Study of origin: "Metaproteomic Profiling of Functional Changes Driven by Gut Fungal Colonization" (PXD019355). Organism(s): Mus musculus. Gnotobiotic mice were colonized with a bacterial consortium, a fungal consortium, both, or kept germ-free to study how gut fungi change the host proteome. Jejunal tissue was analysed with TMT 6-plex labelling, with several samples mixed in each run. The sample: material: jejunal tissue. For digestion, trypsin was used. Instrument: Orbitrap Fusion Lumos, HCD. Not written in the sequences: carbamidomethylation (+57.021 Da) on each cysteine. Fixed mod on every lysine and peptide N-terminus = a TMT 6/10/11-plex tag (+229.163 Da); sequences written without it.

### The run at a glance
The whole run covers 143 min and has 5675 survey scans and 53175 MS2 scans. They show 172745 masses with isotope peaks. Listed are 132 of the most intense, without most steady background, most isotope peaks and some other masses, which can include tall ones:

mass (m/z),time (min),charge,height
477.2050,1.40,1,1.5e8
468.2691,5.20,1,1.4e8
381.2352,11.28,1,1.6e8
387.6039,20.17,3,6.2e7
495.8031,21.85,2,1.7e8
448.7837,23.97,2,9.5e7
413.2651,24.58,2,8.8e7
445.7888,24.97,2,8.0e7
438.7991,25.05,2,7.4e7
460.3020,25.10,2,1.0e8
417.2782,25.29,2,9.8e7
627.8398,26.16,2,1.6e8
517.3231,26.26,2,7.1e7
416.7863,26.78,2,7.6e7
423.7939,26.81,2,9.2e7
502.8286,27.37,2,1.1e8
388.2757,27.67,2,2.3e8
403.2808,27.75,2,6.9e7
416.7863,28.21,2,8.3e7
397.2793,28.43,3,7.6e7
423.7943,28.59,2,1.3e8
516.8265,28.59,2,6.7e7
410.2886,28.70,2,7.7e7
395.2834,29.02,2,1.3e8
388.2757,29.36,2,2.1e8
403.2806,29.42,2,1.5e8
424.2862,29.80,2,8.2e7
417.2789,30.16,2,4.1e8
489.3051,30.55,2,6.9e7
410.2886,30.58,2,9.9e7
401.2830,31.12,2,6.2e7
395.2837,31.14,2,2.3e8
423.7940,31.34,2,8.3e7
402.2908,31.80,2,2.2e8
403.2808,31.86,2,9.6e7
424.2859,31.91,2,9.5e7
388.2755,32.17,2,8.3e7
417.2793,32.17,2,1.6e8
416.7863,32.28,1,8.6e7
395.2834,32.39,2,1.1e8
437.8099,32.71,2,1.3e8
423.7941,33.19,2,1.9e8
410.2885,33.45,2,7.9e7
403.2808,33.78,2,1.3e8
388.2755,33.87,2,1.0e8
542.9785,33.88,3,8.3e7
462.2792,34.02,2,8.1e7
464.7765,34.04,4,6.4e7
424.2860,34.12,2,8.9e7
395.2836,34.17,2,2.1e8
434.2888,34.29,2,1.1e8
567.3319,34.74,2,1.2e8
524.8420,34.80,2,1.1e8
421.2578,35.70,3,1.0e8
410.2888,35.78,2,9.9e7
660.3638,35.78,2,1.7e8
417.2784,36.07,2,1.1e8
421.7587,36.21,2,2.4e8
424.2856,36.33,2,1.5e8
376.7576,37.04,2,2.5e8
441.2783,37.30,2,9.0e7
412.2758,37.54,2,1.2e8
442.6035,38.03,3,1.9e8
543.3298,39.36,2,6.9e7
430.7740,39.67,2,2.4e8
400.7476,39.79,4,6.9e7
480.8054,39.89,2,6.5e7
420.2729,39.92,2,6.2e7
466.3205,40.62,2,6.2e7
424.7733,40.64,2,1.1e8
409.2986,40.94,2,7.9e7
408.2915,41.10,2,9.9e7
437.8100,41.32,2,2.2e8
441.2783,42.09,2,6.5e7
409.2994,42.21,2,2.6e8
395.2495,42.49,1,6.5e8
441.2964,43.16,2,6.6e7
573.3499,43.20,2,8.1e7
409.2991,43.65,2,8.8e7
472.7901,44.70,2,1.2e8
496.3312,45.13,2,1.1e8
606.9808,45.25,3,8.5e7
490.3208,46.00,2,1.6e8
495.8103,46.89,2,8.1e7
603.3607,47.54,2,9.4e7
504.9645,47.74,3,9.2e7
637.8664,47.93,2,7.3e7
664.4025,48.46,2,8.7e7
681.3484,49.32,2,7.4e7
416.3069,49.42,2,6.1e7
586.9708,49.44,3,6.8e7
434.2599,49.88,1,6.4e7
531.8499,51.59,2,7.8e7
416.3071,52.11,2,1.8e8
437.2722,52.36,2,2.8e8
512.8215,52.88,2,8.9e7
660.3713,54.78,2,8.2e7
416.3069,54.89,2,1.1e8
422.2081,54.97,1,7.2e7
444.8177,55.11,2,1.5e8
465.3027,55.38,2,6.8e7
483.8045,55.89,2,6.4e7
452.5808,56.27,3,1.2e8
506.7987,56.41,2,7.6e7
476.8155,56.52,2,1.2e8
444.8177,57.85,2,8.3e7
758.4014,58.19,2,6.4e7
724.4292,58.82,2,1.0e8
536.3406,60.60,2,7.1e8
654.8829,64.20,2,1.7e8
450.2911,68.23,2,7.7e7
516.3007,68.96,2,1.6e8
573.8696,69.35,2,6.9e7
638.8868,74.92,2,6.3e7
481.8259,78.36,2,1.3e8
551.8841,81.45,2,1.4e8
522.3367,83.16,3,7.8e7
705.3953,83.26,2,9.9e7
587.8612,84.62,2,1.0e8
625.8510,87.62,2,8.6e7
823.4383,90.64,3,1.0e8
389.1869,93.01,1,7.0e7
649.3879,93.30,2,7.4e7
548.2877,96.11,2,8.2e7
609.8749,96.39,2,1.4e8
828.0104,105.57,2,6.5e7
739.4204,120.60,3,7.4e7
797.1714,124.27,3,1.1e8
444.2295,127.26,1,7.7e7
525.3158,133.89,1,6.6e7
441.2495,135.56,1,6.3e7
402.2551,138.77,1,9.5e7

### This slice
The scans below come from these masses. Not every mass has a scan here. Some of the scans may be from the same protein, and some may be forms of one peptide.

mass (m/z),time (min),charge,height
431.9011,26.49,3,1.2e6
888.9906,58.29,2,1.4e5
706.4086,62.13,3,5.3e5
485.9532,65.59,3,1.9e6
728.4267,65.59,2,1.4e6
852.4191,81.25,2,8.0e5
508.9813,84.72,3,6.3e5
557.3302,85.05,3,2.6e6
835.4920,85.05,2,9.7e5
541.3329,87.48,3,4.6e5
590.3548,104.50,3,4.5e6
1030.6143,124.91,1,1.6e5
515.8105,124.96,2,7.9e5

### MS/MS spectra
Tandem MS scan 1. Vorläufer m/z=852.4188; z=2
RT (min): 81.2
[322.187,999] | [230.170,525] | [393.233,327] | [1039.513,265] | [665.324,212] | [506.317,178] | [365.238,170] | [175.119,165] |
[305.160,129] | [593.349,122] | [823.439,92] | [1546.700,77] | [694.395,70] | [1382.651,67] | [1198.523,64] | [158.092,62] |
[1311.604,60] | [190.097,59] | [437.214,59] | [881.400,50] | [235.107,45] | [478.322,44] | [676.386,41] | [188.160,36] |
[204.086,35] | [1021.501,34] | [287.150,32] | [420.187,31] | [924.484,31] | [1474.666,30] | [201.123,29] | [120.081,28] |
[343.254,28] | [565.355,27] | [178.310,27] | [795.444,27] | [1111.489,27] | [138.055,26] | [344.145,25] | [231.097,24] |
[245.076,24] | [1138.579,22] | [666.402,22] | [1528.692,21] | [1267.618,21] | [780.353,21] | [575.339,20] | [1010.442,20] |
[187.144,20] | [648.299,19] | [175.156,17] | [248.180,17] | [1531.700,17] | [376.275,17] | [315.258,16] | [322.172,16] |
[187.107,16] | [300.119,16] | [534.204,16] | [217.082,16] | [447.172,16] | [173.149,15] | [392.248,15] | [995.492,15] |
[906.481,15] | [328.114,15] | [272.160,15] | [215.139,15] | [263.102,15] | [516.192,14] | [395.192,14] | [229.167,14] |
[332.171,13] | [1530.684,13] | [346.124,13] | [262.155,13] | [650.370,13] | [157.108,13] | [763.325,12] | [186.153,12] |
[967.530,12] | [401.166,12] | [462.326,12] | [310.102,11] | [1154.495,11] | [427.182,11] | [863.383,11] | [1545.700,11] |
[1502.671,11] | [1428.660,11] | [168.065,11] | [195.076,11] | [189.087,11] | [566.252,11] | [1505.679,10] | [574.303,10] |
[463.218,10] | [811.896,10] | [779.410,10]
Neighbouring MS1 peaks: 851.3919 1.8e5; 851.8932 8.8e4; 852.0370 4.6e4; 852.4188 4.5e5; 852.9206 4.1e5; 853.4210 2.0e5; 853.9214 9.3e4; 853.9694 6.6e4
Proposed peptide: YLSTETDVEDFR
Probability: 99%
Source protein: Choline dehydrogenase, mitochondrial (Chdh, Q8BJ64)
Peak assignments: 322.187 [y2], 230.170 [intact tag], 393.233 [b1], 1039.513 [b7], 665.324 [y5], 506.317 [b2], 365.238 [a1], 175.119 [y1], 305.160 [y2-NH3], 593.349 [b3], 823.439 [b5], 694.395 [b4], 1382.651 [b10], 1198.523 [y10], 158.092 [y1-NH3], 1311.604 [y11], 437.214 [y3], 881.400 [y7], 235.107 [int(DF-CO)], 478.322 [a2], 676.386 [b4-H2O], 1021.501 [b7-H2O], 420.187 [y3-NH3], 924.484 [b6], 201.123 [int(LS)], 120.081 [immonium F], 565.355 [a3], 795.444 [a5], 1111.489 [y9], 344.145 [int(DVE)], 231.097 [int(TE)], 245.076 [int(ED)], 1138.579 [b8], 666.402 [a4], 1267.618 [b9], 780.353 [y6], 575.339 [b3-H2O], 1010.442 [y8], 648.299 [y5-NH3], 217.082 [int(TD)], 447.172 [int(TETD)], 906.481 [b6-H2O], 328.114 [int(ETD-H2O)], 263.102 [int(DF)], 346.124 [int(ETD)], 157.108 [y1-H2O], 763.325 [y6-NH3], 863.383 [y7-H2O], 189.087 [int(ST)], 566.252 [y4]

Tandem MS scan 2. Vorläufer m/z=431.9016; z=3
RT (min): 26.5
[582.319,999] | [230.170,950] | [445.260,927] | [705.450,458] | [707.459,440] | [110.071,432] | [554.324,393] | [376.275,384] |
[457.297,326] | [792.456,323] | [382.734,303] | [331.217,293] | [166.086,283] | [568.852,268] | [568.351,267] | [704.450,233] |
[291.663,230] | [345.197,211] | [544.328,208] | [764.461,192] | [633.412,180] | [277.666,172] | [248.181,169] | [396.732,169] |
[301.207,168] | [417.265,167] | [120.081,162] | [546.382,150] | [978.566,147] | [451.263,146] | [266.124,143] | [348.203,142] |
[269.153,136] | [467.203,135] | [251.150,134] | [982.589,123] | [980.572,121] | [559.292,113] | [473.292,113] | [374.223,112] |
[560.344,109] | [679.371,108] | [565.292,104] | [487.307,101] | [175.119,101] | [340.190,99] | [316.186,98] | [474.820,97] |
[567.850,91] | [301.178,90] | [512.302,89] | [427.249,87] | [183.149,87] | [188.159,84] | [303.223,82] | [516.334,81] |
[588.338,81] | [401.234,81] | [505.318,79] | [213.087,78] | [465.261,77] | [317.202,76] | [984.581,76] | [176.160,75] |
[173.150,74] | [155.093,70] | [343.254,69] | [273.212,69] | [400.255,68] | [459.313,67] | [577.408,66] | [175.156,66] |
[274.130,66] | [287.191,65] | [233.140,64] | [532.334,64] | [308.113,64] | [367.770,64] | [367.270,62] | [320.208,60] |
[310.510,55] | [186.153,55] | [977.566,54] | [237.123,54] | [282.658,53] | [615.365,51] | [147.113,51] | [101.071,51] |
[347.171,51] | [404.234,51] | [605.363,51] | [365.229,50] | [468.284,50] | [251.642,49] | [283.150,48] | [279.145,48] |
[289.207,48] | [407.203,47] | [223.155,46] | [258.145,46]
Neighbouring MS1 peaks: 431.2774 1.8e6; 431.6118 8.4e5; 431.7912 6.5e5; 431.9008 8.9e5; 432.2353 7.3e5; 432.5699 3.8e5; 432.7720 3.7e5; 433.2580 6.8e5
Proposed peptide: TNHPLHQAF
Probability: 99%
Source protein: Choline dehydrogenase, mitochondrial (Chdh, Q8BJ64)
Peak assignments: 582.319 [b3], 230.170 [intact tag], 445.260 [b2], 110.071 [immonium H], 554.324 [a3], 792.456 [b5], 331.217 [b1], 166.086 [y1], 291.663 [b3²⁺], 764.461 [a5], 396.732 [b5²⁺], 417.265 [a2], 120.081 [immonium F], 348.203 [int(HPL)], 679.371 [b4], 565.292 [b3-NH3], 340.190 [b4²⁺], 427.249 [b2-H2O], 303.223 [a1], 465.261 [b6²⁺], 237.123 [y2], 282.658 [b3-H2O²⁺], 101.071 [immonium Q], 347.171 [y3-H2O], 283.150 [b3-NH3²⁺]

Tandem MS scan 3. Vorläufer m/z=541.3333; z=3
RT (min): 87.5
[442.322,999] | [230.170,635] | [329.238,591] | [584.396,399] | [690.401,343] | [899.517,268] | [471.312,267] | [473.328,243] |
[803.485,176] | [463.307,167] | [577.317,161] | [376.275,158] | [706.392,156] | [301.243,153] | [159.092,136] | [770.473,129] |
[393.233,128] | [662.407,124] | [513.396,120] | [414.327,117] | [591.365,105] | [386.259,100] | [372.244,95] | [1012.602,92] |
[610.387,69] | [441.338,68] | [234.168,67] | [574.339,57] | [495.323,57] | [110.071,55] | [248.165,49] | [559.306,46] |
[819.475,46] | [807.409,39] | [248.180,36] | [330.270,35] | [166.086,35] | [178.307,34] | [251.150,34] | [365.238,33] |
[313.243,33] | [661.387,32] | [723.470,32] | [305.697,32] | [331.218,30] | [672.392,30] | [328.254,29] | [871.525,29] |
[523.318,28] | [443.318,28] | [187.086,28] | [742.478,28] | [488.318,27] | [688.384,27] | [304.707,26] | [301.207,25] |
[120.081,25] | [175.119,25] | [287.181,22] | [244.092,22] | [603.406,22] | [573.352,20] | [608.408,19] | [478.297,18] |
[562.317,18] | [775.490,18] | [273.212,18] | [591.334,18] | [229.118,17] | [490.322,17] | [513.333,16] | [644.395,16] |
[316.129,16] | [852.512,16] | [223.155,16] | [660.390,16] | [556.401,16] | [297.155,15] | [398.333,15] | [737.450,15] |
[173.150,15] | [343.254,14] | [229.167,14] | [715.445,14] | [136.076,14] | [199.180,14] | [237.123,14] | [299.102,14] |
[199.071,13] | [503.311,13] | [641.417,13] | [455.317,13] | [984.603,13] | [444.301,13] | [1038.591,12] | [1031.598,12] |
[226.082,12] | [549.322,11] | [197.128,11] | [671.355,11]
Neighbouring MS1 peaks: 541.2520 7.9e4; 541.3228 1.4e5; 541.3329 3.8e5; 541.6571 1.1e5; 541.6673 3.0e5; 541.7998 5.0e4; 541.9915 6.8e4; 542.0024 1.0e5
Proposed peptide: AAVLWELHKP
Probability: 99%
Source protein: Alcohol dehydrogenase 1 (Adh1, P00329)
Peak assignments: 230.170 [intact tag], 584.396 [b4], 899.517 [b6], 471.312 [b3], 473.328 [y2], 159.092 [immonium W], 770.473 [b5], 372.244 [b2], 1012.602 [b7], 610.387 [y3], 110.071 [immonium H], 661.387 [y9²⁺], 723.470 [y4], 305.697 [y3²⁺], 871.525 [a6], 443.318 [a3], 742.478 [a5], 301.207 [b1], 608.408 [int(LHK)], 273.212 [a1], 852.512 [y5], 556.401 [a4], 737.450 [int(ELHK)], 455.317 [y2-H2O], 984.603 [a7], 1038.591 [y6]

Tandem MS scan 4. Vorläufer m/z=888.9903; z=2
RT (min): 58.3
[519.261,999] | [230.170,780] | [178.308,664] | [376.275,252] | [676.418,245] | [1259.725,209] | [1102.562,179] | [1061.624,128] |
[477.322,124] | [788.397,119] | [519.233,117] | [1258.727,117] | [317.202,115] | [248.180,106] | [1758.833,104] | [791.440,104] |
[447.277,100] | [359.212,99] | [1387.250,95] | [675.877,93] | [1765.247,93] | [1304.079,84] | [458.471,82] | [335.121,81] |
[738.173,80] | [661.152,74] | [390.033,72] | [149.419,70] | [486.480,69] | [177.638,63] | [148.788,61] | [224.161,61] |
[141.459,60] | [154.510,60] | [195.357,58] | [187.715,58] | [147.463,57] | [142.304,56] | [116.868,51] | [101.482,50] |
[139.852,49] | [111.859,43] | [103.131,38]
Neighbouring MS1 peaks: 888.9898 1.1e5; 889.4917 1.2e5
Proposed peptide: SSDPTAVVDAQTK
Probability: 99%
Source protein: Choline dehydrogenase, mitochondrial (Chdh, Q8BJ64)
Peak assignments: 519.261 [b3], 230.170 [intact tag], 376.275 [y1], 676.418 [y4], 477.322 [y2], 788.397 [b6], 1258.727 [y10], 317.202 [b1], 791.440 [y5]

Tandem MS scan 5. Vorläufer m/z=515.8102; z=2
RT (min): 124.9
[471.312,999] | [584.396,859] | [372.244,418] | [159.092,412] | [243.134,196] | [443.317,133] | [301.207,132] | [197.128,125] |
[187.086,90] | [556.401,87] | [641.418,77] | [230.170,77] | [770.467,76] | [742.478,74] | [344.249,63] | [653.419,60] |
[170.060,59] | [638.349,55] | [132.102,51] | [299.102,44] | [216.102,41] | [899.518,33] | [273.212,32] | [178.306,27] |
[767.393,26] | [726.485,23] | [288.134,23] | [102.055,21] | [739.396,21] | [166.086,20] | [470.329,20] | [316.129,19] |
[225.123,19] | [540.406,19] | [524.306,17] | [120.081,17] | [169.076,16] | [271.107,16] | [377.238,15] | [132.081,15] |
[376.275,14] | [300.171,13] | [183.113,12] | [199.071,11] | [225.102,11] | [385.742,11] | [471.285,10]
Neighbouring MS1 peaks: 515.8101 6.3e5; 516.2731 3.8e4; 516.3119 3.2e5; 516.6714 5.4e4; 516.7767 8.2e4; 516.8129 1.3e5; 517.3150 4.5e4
Relative to scan 3, this peptide measures about 591.37 Da lighter. Recurring here: that scan's b1, b2, b3, b4 and b6. Moved by the same mass: that scan's y4 to 132.102 (y1 here).
Proposed peptide: AAVLWEL
Probability: 99%
Source protein: Alcohol dehydrogenase 1 (Adh1, P00329)
Peak assignments: 471.312 [b3], 584.396 [b4], 372.244 [b2], 159.092 [immonium W], 243.134 [y2-H2O], 443.317 [a3], 301.207 [b1], 556.401 [a4], 230.170 [intact tag], 344.249 [a2], 132.102 [y1], 899.518 [b6], 273.212 [a1], 288.134 [int(WE-CO)], 102.055 [immonium E], 316.129 [int(WE)], 300.171 [int(LW)]

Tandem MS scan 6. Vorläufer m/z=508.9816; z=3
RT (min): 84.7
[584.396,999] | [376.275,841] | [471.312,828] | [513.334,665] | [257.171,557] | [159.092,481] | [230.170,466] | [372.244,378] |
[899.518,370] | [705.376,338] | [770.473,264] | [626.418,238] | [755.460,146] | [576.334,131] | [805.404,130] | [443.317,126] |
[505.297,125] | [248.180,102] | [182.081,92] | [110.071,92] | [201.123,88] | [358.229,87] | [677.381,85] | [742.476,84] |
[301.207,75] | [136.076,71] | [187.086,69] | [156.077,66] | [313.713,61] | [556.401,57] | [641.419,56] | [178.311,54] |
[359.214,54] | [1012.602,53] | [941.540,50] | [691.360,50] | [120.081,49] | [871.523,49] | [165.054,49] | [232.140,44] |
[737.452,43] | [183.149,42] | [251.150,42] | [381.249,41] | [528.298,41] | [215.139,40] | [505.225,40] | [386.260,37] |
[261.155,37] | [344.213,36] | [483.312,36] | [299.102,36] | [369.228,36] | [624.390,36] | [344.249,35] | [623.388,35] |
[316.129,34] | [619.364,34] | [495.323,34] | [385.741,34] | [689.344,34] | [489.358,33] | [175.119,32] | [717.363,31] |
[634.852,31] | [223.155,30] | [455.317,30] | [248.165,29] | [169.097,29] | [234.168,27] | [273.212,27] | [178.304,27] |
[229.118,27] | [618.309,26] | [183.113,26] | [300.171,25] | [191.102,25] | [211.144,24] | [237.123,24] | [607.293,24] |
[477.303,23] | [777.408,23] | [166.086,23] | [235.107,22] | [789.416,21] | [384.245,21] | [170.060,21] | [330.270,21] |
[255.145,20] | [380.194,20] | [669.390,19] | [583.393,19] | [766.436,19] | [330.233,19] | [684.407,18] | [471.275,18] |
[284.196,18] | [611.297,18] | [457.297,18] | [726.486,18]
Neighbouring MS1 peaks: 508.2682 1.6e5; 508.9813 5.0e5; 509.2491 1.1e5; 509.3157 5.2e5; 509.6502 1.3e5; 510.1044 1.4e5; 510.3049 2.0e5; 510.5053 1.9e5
Compared with scan 3, the neutral mass is about 97.06 Da lighter. The peaks in common include that scan's b1, b2, b3, b4, b5, b6 and b7. Shifted by that mass, divided by the ion's charge: that scan's y2 to 376.275 (y1 here), y3 to 513.334 (y2 here), y3²⁺ to 257.171 (y2²⁺ here), y4 to 626.418 (y3 here), y5 to 755.460 (y4 here).
Proposed peptide: AAVLWELHK
Probability: 99%
Source protein: Alcohol dehydrogenase 1 (Adh1, P00329)
Peak assignments: 584.396 [b4], 376.275 [y1], 471.312 [b3], 513.334 [y2], 257.171 [y2²⁺], 159.092 [immonium W], 230.170 [intact tag], 372.244 [b2], 899.518 [b6], 770.473 [b5], 626.418 [y3], 755.460 [y4], 443.317 [a3], 110.071 [immonium H], 742.476 [a5], 301.207 [b1], 313.713 [y3²⁺], 556.401 [a4], 1012.602 [b7], 941.540 [y5], 871.523 [a6], 737.452 [y4-H2O], 251.150 [int(LH)], 369.228 [y4-H2O²⁺], 344.249 [a2], 316.129 [int(WE)], 495.323 [y2-H2O], 223.155 [int(LH-CO)], 273.212 [a1], 300.171 [int(LW)], 380.194 [int(ELH)], 471.275 [y5²⁺], 284.196 [int(AVL)]

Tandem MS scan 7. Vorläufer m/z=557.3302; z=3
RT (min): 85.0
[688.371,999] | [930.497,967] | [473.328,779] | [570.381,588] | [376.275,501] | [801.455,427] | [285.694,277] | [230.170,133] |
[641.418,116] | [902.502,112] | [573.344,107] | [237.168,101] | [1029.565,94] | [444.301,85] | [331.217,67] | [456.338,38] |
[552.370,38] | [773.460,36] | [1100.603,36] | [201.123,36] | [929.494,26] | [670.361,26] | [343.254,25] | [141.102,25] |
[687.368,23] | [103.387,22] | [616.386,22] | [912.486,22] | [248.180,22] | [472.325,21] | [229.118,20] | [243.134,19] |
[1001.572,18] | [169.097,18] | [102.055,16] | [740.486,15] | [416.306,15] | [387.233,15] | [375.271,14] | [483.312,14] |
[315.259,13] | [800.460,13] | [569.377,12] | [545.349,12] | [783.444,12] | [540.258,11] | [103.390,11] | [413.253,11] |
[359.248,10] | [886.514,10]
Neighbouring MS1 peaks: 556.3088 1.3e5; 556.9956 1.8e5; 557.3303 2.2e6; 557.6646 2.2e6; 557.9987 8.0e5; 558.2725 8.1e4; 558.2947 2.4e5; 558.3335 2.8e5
Proposed peptide: TIEDIEVAPPK
Probability: 99%
Source protein: Alcohol dehydrogenase 1 (Adh1, P00329)
Peak assignments: 688.371 [b4], 930.497 [b6], 473.328 [y2], 570.381 [y3], 376.275 [y1], 801.455 [b5], 285.694 [y3²⁺], 230.170 [intact tag], 641.418 [y4], 902.502 [a6], 573.344 [b3], 237.168 [y2²⁺], 1029.565 [b7], 444.301 [b2], 331.217 [b1], 552.370 [y3-H2O], 773.460 [a5], 1100.603 [b8], 201.123 [int(DI-CO)], 670.361 [b4-H2O], 141.102 [int(AP-CO)], 912.486 [b6-H2O], 229.118 [int(DI)], 243.134 [int(IE)], 1001.572 [a7], 169.097 [int(AP)], 102.055 [immonium E], 740.486 [y5], 416.306 [a2], 545.349 [a3], 783.444 [b5-H2O], 359.248 [y1-NH3]

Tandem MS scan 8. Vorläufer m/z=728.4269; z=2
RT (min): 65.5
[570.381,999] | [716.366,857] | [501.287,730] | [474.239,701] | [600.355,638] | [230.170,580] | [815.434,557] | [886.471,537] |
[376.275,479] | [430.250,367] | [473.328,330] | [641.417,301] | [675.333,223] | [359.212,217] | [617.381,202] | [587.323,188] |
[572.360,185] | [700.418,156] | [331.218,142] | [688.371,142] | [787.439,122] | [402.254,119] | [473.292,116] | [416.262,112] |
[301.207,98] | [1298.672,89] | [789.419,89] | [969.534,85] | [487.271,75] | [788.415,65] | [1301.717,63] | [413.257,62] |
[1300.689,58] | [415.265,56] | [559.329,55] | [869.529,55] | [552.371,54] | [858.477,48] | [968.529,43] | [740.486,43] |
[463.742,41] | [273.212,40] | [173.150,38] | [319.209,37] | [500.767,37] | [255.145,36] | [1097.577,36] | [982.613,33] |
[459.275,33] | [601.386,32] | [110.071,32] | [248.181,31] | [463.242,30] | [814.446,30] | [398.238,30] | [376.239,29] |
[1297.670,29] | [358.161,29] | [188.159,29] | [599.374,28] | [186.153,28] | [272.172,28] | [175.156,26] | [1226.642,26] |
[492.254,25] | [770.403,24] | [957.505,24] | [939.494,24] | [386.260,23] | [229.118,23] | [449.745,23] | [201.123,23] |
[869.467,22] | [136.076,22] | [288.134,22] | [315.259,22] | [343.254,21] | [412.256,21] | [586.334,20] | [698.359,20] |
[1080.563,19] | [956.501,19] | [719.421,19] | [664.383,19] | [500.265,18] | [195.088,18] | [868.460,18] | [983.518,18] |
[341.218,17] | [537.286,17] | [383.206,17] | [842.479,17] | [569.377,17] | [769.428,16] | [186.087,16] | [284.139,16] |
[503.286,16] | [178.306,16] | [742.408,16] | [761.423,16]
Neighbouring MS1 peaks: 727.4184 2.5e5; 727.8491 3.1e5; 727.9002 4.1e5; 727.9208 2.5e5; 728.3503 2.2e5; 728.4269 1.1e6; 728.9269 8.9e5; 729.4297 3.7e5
Relative to scan 7, this peptide measures about 214.13 Da lighter. The peaks in common include scan 7's y1, y2, y3, y4 and y5. Moved by the same mass: scan 7's b3 to 359.212 (b1 here), b4 to 474.239 (b2 here), b5 to 587.323 (b3 here), b6 to 716.366 (b4 here), b7 to 815.434 (b5 here).
Proposed peptide: EDIEVAPPK
Probability: 99%
Source protein: Alcohol dehydrogenase 1 (Adh1, P00329)
Peak assignments: 570.381 [y3], 716.366 [b4], 474.239 [b2], 230.170 [intact tag], 815.434 [b5], 886.471 [b6], 376.275 [y1], 473.328 [y2], 641.417 [y4], 359.212 [b1], 587.323 [b3], 331.218 [a1], 688.371 [a4], 787.439 [a5], 559.329 [a3], 869.529 [y6], 552.371 [y3-H2O], 858.477 [a6], 740.486 [y5], 982.613 [y7], 358.161 [int(DIE)], 229.118 [int(DI)], 201.123 [int(DI-CO)], 698.359 [b4-H2O], 719.421 [parent-H2O²⁺], 868.460 [b6-H2O], 983.518 [b7]

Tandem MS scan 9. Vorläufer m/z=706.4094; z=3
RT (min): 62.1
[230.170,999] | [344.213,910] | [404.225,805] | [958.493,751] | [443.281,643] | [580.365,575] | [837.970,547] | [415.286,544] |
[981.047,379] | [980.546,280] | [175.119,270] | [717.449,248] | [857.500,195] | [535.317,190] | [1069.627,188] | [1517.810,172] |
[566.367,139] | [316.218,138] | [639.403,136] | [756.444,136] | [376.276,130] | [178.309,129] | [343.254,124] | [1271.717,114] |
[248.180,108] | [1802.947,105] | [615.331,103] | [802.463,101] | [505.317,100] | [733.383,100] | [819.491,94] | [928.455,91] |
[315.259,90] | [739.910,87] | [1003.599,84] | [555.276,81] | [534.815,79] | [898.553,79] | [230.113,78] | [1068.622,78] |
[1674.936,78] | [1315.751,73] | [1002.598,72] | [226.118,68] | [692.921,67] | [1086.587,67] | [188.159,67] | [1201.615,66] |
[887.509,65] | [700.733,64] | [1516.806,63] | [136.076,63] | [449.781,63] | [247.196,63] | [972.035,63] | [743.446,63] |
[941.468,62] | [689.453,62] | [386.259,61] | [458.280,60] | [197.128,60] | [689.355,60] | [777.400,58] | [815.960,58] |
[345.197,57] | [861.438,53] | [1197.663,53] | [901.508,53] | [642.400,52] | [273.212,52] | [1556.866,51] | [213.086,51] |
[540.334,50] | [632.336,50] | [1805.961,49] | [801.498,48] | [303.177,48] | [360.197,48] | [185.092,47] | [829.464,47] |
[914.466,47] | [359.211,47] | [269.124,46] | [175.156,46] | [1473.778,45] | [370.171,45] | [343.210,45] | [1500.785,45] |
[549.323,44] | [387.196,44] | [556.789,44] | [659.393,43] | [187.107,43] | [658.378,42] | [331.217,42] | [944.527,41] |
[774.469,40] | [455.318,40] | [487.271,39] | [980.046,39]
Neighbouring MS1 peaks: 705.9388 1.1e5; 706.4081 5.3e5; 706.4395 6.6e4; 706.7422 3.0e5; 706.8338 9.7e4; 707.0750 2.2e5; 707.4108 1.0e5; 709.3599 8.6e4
Proposed peptide: NVPVYKPQTLDTQR
Probability: 99%
Source protein: Choline dehydrogenase, mitochondrial (Chdh, Q8BJ64)
Peak assignments: 230.170 [intact tag], 344.213 [b1], 404.225 [y3], 958.493 [y8], 443.281 [b2], 580.365 [b6²⁺], 837.970 [y12²⁺], 415.286 [a2], 175.119 [y1], 717.449 [int(PVYK)], 857.500 [b11²⁺], 316.218 [a1], 639.403 [b4], 802.463 [b5], 733.383 [y6], 739.910 [y10²⁺], 555.276 [int(PQTLD)], 230.113 [int(QT)], 1674.936 [y12], 1315.751 [y9], 226.118 [int(PQ)], 692.921 [b8²⁺], 887.509 [y13²⁺], 700.733 [parent-NH3³⁺], 136.076 [immonium Y], 743.446 [b9²⁺], 941.468 [y8-NH3], 197.128 [int(VP)], 861.438 [y7], 540.334 [b3], 632.336 [y5], 303.177 [y2], 829.464 [y12-NH3²⁺], 387.196 [y3-NH3], 658.378 [y9²⁺], 774.469 [a5], 455.318 [int(KP)]

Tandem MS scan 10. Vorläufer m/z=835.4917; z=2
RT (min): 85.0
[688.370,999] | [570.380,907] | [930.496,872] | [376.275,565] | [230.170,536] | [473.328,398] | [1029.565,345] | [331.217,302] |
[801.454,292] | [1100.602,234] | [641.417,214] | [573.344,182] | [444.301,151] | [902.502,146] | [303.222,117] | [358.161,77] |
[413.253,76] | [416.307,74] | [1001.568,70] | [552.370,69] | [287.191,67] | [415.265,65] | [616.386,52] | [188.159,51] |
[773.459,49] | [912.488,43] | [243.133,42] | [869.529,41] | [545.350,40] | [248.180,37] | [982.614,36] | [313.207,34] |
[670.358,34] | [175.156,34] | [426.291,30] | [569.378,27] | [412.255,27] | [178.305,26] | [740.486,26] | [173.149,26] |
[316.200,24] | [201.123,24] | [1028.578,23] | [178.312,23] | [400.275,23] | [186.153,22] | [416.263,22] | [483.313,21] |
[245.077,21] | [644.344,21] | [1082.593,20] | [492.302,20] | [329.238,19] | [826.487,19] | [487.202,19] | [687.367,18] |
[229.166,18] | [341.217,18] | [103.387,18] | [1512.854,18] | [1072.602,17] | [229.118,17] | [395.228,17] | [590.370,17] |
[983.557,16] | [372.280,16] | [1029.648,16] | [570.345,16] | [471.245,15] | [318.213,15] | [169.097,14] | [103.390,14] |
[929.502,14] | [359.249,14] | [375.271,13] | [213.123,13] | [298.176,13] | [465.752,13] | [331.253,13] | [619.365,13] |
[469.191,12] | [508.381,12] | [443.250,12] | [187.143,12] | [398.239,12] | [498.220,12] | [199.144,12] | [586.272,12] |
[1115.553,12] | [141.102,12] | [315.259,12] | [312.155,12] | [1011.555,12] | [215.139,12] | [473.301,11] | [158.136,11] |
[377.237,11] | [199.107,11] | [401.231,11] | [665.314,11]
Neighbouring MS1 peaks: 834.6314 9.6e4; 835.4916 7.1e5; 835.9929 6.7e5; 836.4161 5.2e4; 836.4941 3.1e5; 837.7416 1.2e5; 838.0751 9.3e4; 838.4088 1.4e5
Same neutral mass as scan 7, at another charge and at about the same time. The peaks in common include that scan's b6, b7, b8, y1, y2, y3, y4 and y5.
Proposed peptide: TIEDIEVAPPK
Probability: 99%
Source protein: Alcohol dehydrogenase 1 (Adh1, P00329)
Peak assignments: 688.370 [b4], 570.380 [y3], 930.496 [b6], 376.275 [y1], 230.170 [intact tag], 473.328 [y2], 1029.565 [b7], 331.217 [b1], 801.454 [b5], 1100.602 [b8], 641.417 [y4], 573.344 [b3], 444.301 [b2], 902.502 [a6], 303.222 [a1], 358.161 [int(IED)], 416.307 [a2], 1001.568 [a7], 552.370 [y3-H2O], 773.459 [a5], 912.488 [b6-H2O], 243.133 [int(IE)], 869.529 [y6], 545.350 [a3], 982.614 [y7], 670.358 [b4-H2O], 426.291 [b2-H2O], 740.486 [y5], 201.123 [int(DI-CO)], 245.077 [int(ED)], 1082.593 [b8-H2O], 826.487 [parent-H2O²⁺], 487.202 [int(EDIE)], 1072.602 [a8], 229.118 [int(DI)], 471.245 [int(IEDI)], 169.097 [int(AP)], 359.249 [y1-NH3], 141.102 [int(AP-CO)], 1011.555 [b7-H2O], 215.139 [int(IE-CO)]

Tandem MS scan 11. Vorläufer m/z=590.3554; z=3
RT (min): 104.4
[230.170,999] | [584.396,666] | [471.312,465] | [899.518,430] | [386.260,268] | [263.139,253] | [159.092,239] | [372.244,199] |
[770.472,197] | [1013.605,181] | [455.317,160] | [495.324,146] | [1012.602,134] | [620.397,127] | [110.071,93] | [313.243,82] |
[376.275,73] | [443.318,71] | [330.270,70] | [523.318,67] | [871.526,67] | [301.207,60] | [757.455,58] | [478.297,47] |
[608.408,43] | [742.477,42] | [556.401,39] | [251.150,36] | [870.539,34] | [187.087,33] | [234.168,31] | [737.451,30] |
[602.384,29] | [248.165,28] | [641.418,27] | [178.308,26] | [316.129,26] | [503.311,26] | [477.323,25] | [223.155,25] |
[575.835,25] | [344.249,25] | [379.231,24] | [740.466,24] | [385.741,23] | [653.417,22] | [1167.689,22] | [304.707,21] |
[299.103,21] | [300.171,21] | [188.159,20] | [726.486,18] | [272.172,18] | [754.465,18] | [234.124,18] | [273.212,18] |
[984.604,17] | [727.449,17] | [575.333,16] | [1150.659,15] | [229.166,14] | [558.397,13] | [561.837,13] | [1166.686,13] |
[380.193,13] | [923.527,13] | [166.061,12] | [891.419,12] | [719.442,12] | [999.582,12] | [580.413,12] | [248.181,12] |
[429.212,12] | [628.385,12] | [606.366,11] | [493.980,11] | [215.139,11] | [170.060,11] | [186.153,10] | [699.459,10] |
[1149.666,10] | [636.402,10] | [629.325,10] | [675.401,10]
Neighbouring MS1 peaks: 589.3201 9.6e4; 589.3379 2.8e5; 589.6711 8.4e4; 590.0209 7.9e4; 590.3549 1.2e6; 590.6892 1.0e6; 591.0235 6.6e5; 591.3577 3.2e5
Against scan 3, this peptide measures about 147.07 Da heavier. The peaks in common include scan 3's b1, b2, b3, b4, b5, b6 and b7. Moved by the same mass, divided by the ion's charge: scan 3's y2 to 620.397 (y3 here), y3 to 757.455 (y4 here), y3²⁺ to 379.231 (y4²⁺ here), y4 to 870.539 (y5 here), y5 to 999.582 (y6 here).
Proposed peptide: AAVLWELHKPF
Probability: 99%
Source protein: Alcohol dehydrogenase 1 (Adh1, P00329)
Peak assignments: 230.170 [intact tag], 584.396 [b4], 471.312 [b3], 899.518 [b6], 263.139 [y2], 159.092 [immonium W], 372.244 [b2], 770.472 [b5], 455.317 [int(KP)], 495.324 [int(HK)], 1012.602 [b7], 620.397 [y3], 110.071 [immonium H], 443.318 [a3], 871.526 [a6], 301.207 [b1], 757.455 [y4], 608.408 [int(LHK)], 742.477 [a5], 556.401 [a4], 251.150 [int(LH)], 870.539 [y5], 737.451 [int(ELHK)], 602.384 [y3-H2O], 316.129 [int(WE)], 223.155 [int(LH-CO)], 344.249 [a2], 379.231 [y4²⁺], 300.171 [int(LW)], 273.212 [a1], 984.604 [a7], 575.333 [b8²⁺], 380.193 [int(ELH)], 999.582 [y6], 429.212 [int(LWE)], 1149.666 [b8]

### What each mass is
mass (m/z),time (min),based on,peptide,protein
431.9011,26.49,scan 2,TNHPLHQAF,Chdh
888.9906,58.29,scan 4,SSDPTAVVDAQTK,Chdh
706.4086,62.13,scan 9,NVPVYKPQTLDTQR,Chdh
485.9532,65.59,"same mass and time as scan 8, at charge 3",EDIEVAPPK,Adh1
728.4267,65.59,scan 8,EDIEVAPPK,Adh1
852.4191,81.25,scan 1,YLSTETDVEDFR,Chdh
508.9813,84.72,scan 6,AAVLWELHK,Adh1
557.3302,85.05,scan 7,TIEDIEVAPPK,Adh1
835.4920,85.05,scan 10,TIEDIEVAPPK,Adh1
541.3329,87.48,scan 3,AAVLWELHKP,Adh1
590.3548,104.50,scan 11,AAVLWELHKPF,Adh1
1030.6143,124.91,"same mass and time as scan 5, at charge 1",AAVLWEL,Adh1
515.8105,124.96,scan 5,AAVLWEL,Adh1

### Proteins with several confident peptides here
- Scans 1, 2, 4 and 9: 4 peptides of Choline dehydrogenase, mitochondrial (Chdh, Q8BJ64). These scans cover residues 196-204, 454-465, 523-535 and 583-596 of its 596 residues.
- Scans 3, 5, 6, 7, 8, 10 and 11: 6 peptides of Alcohol dehydrogenase 1 (Adh1, P00329). These scans cover residues 12-33 of its 375 residues.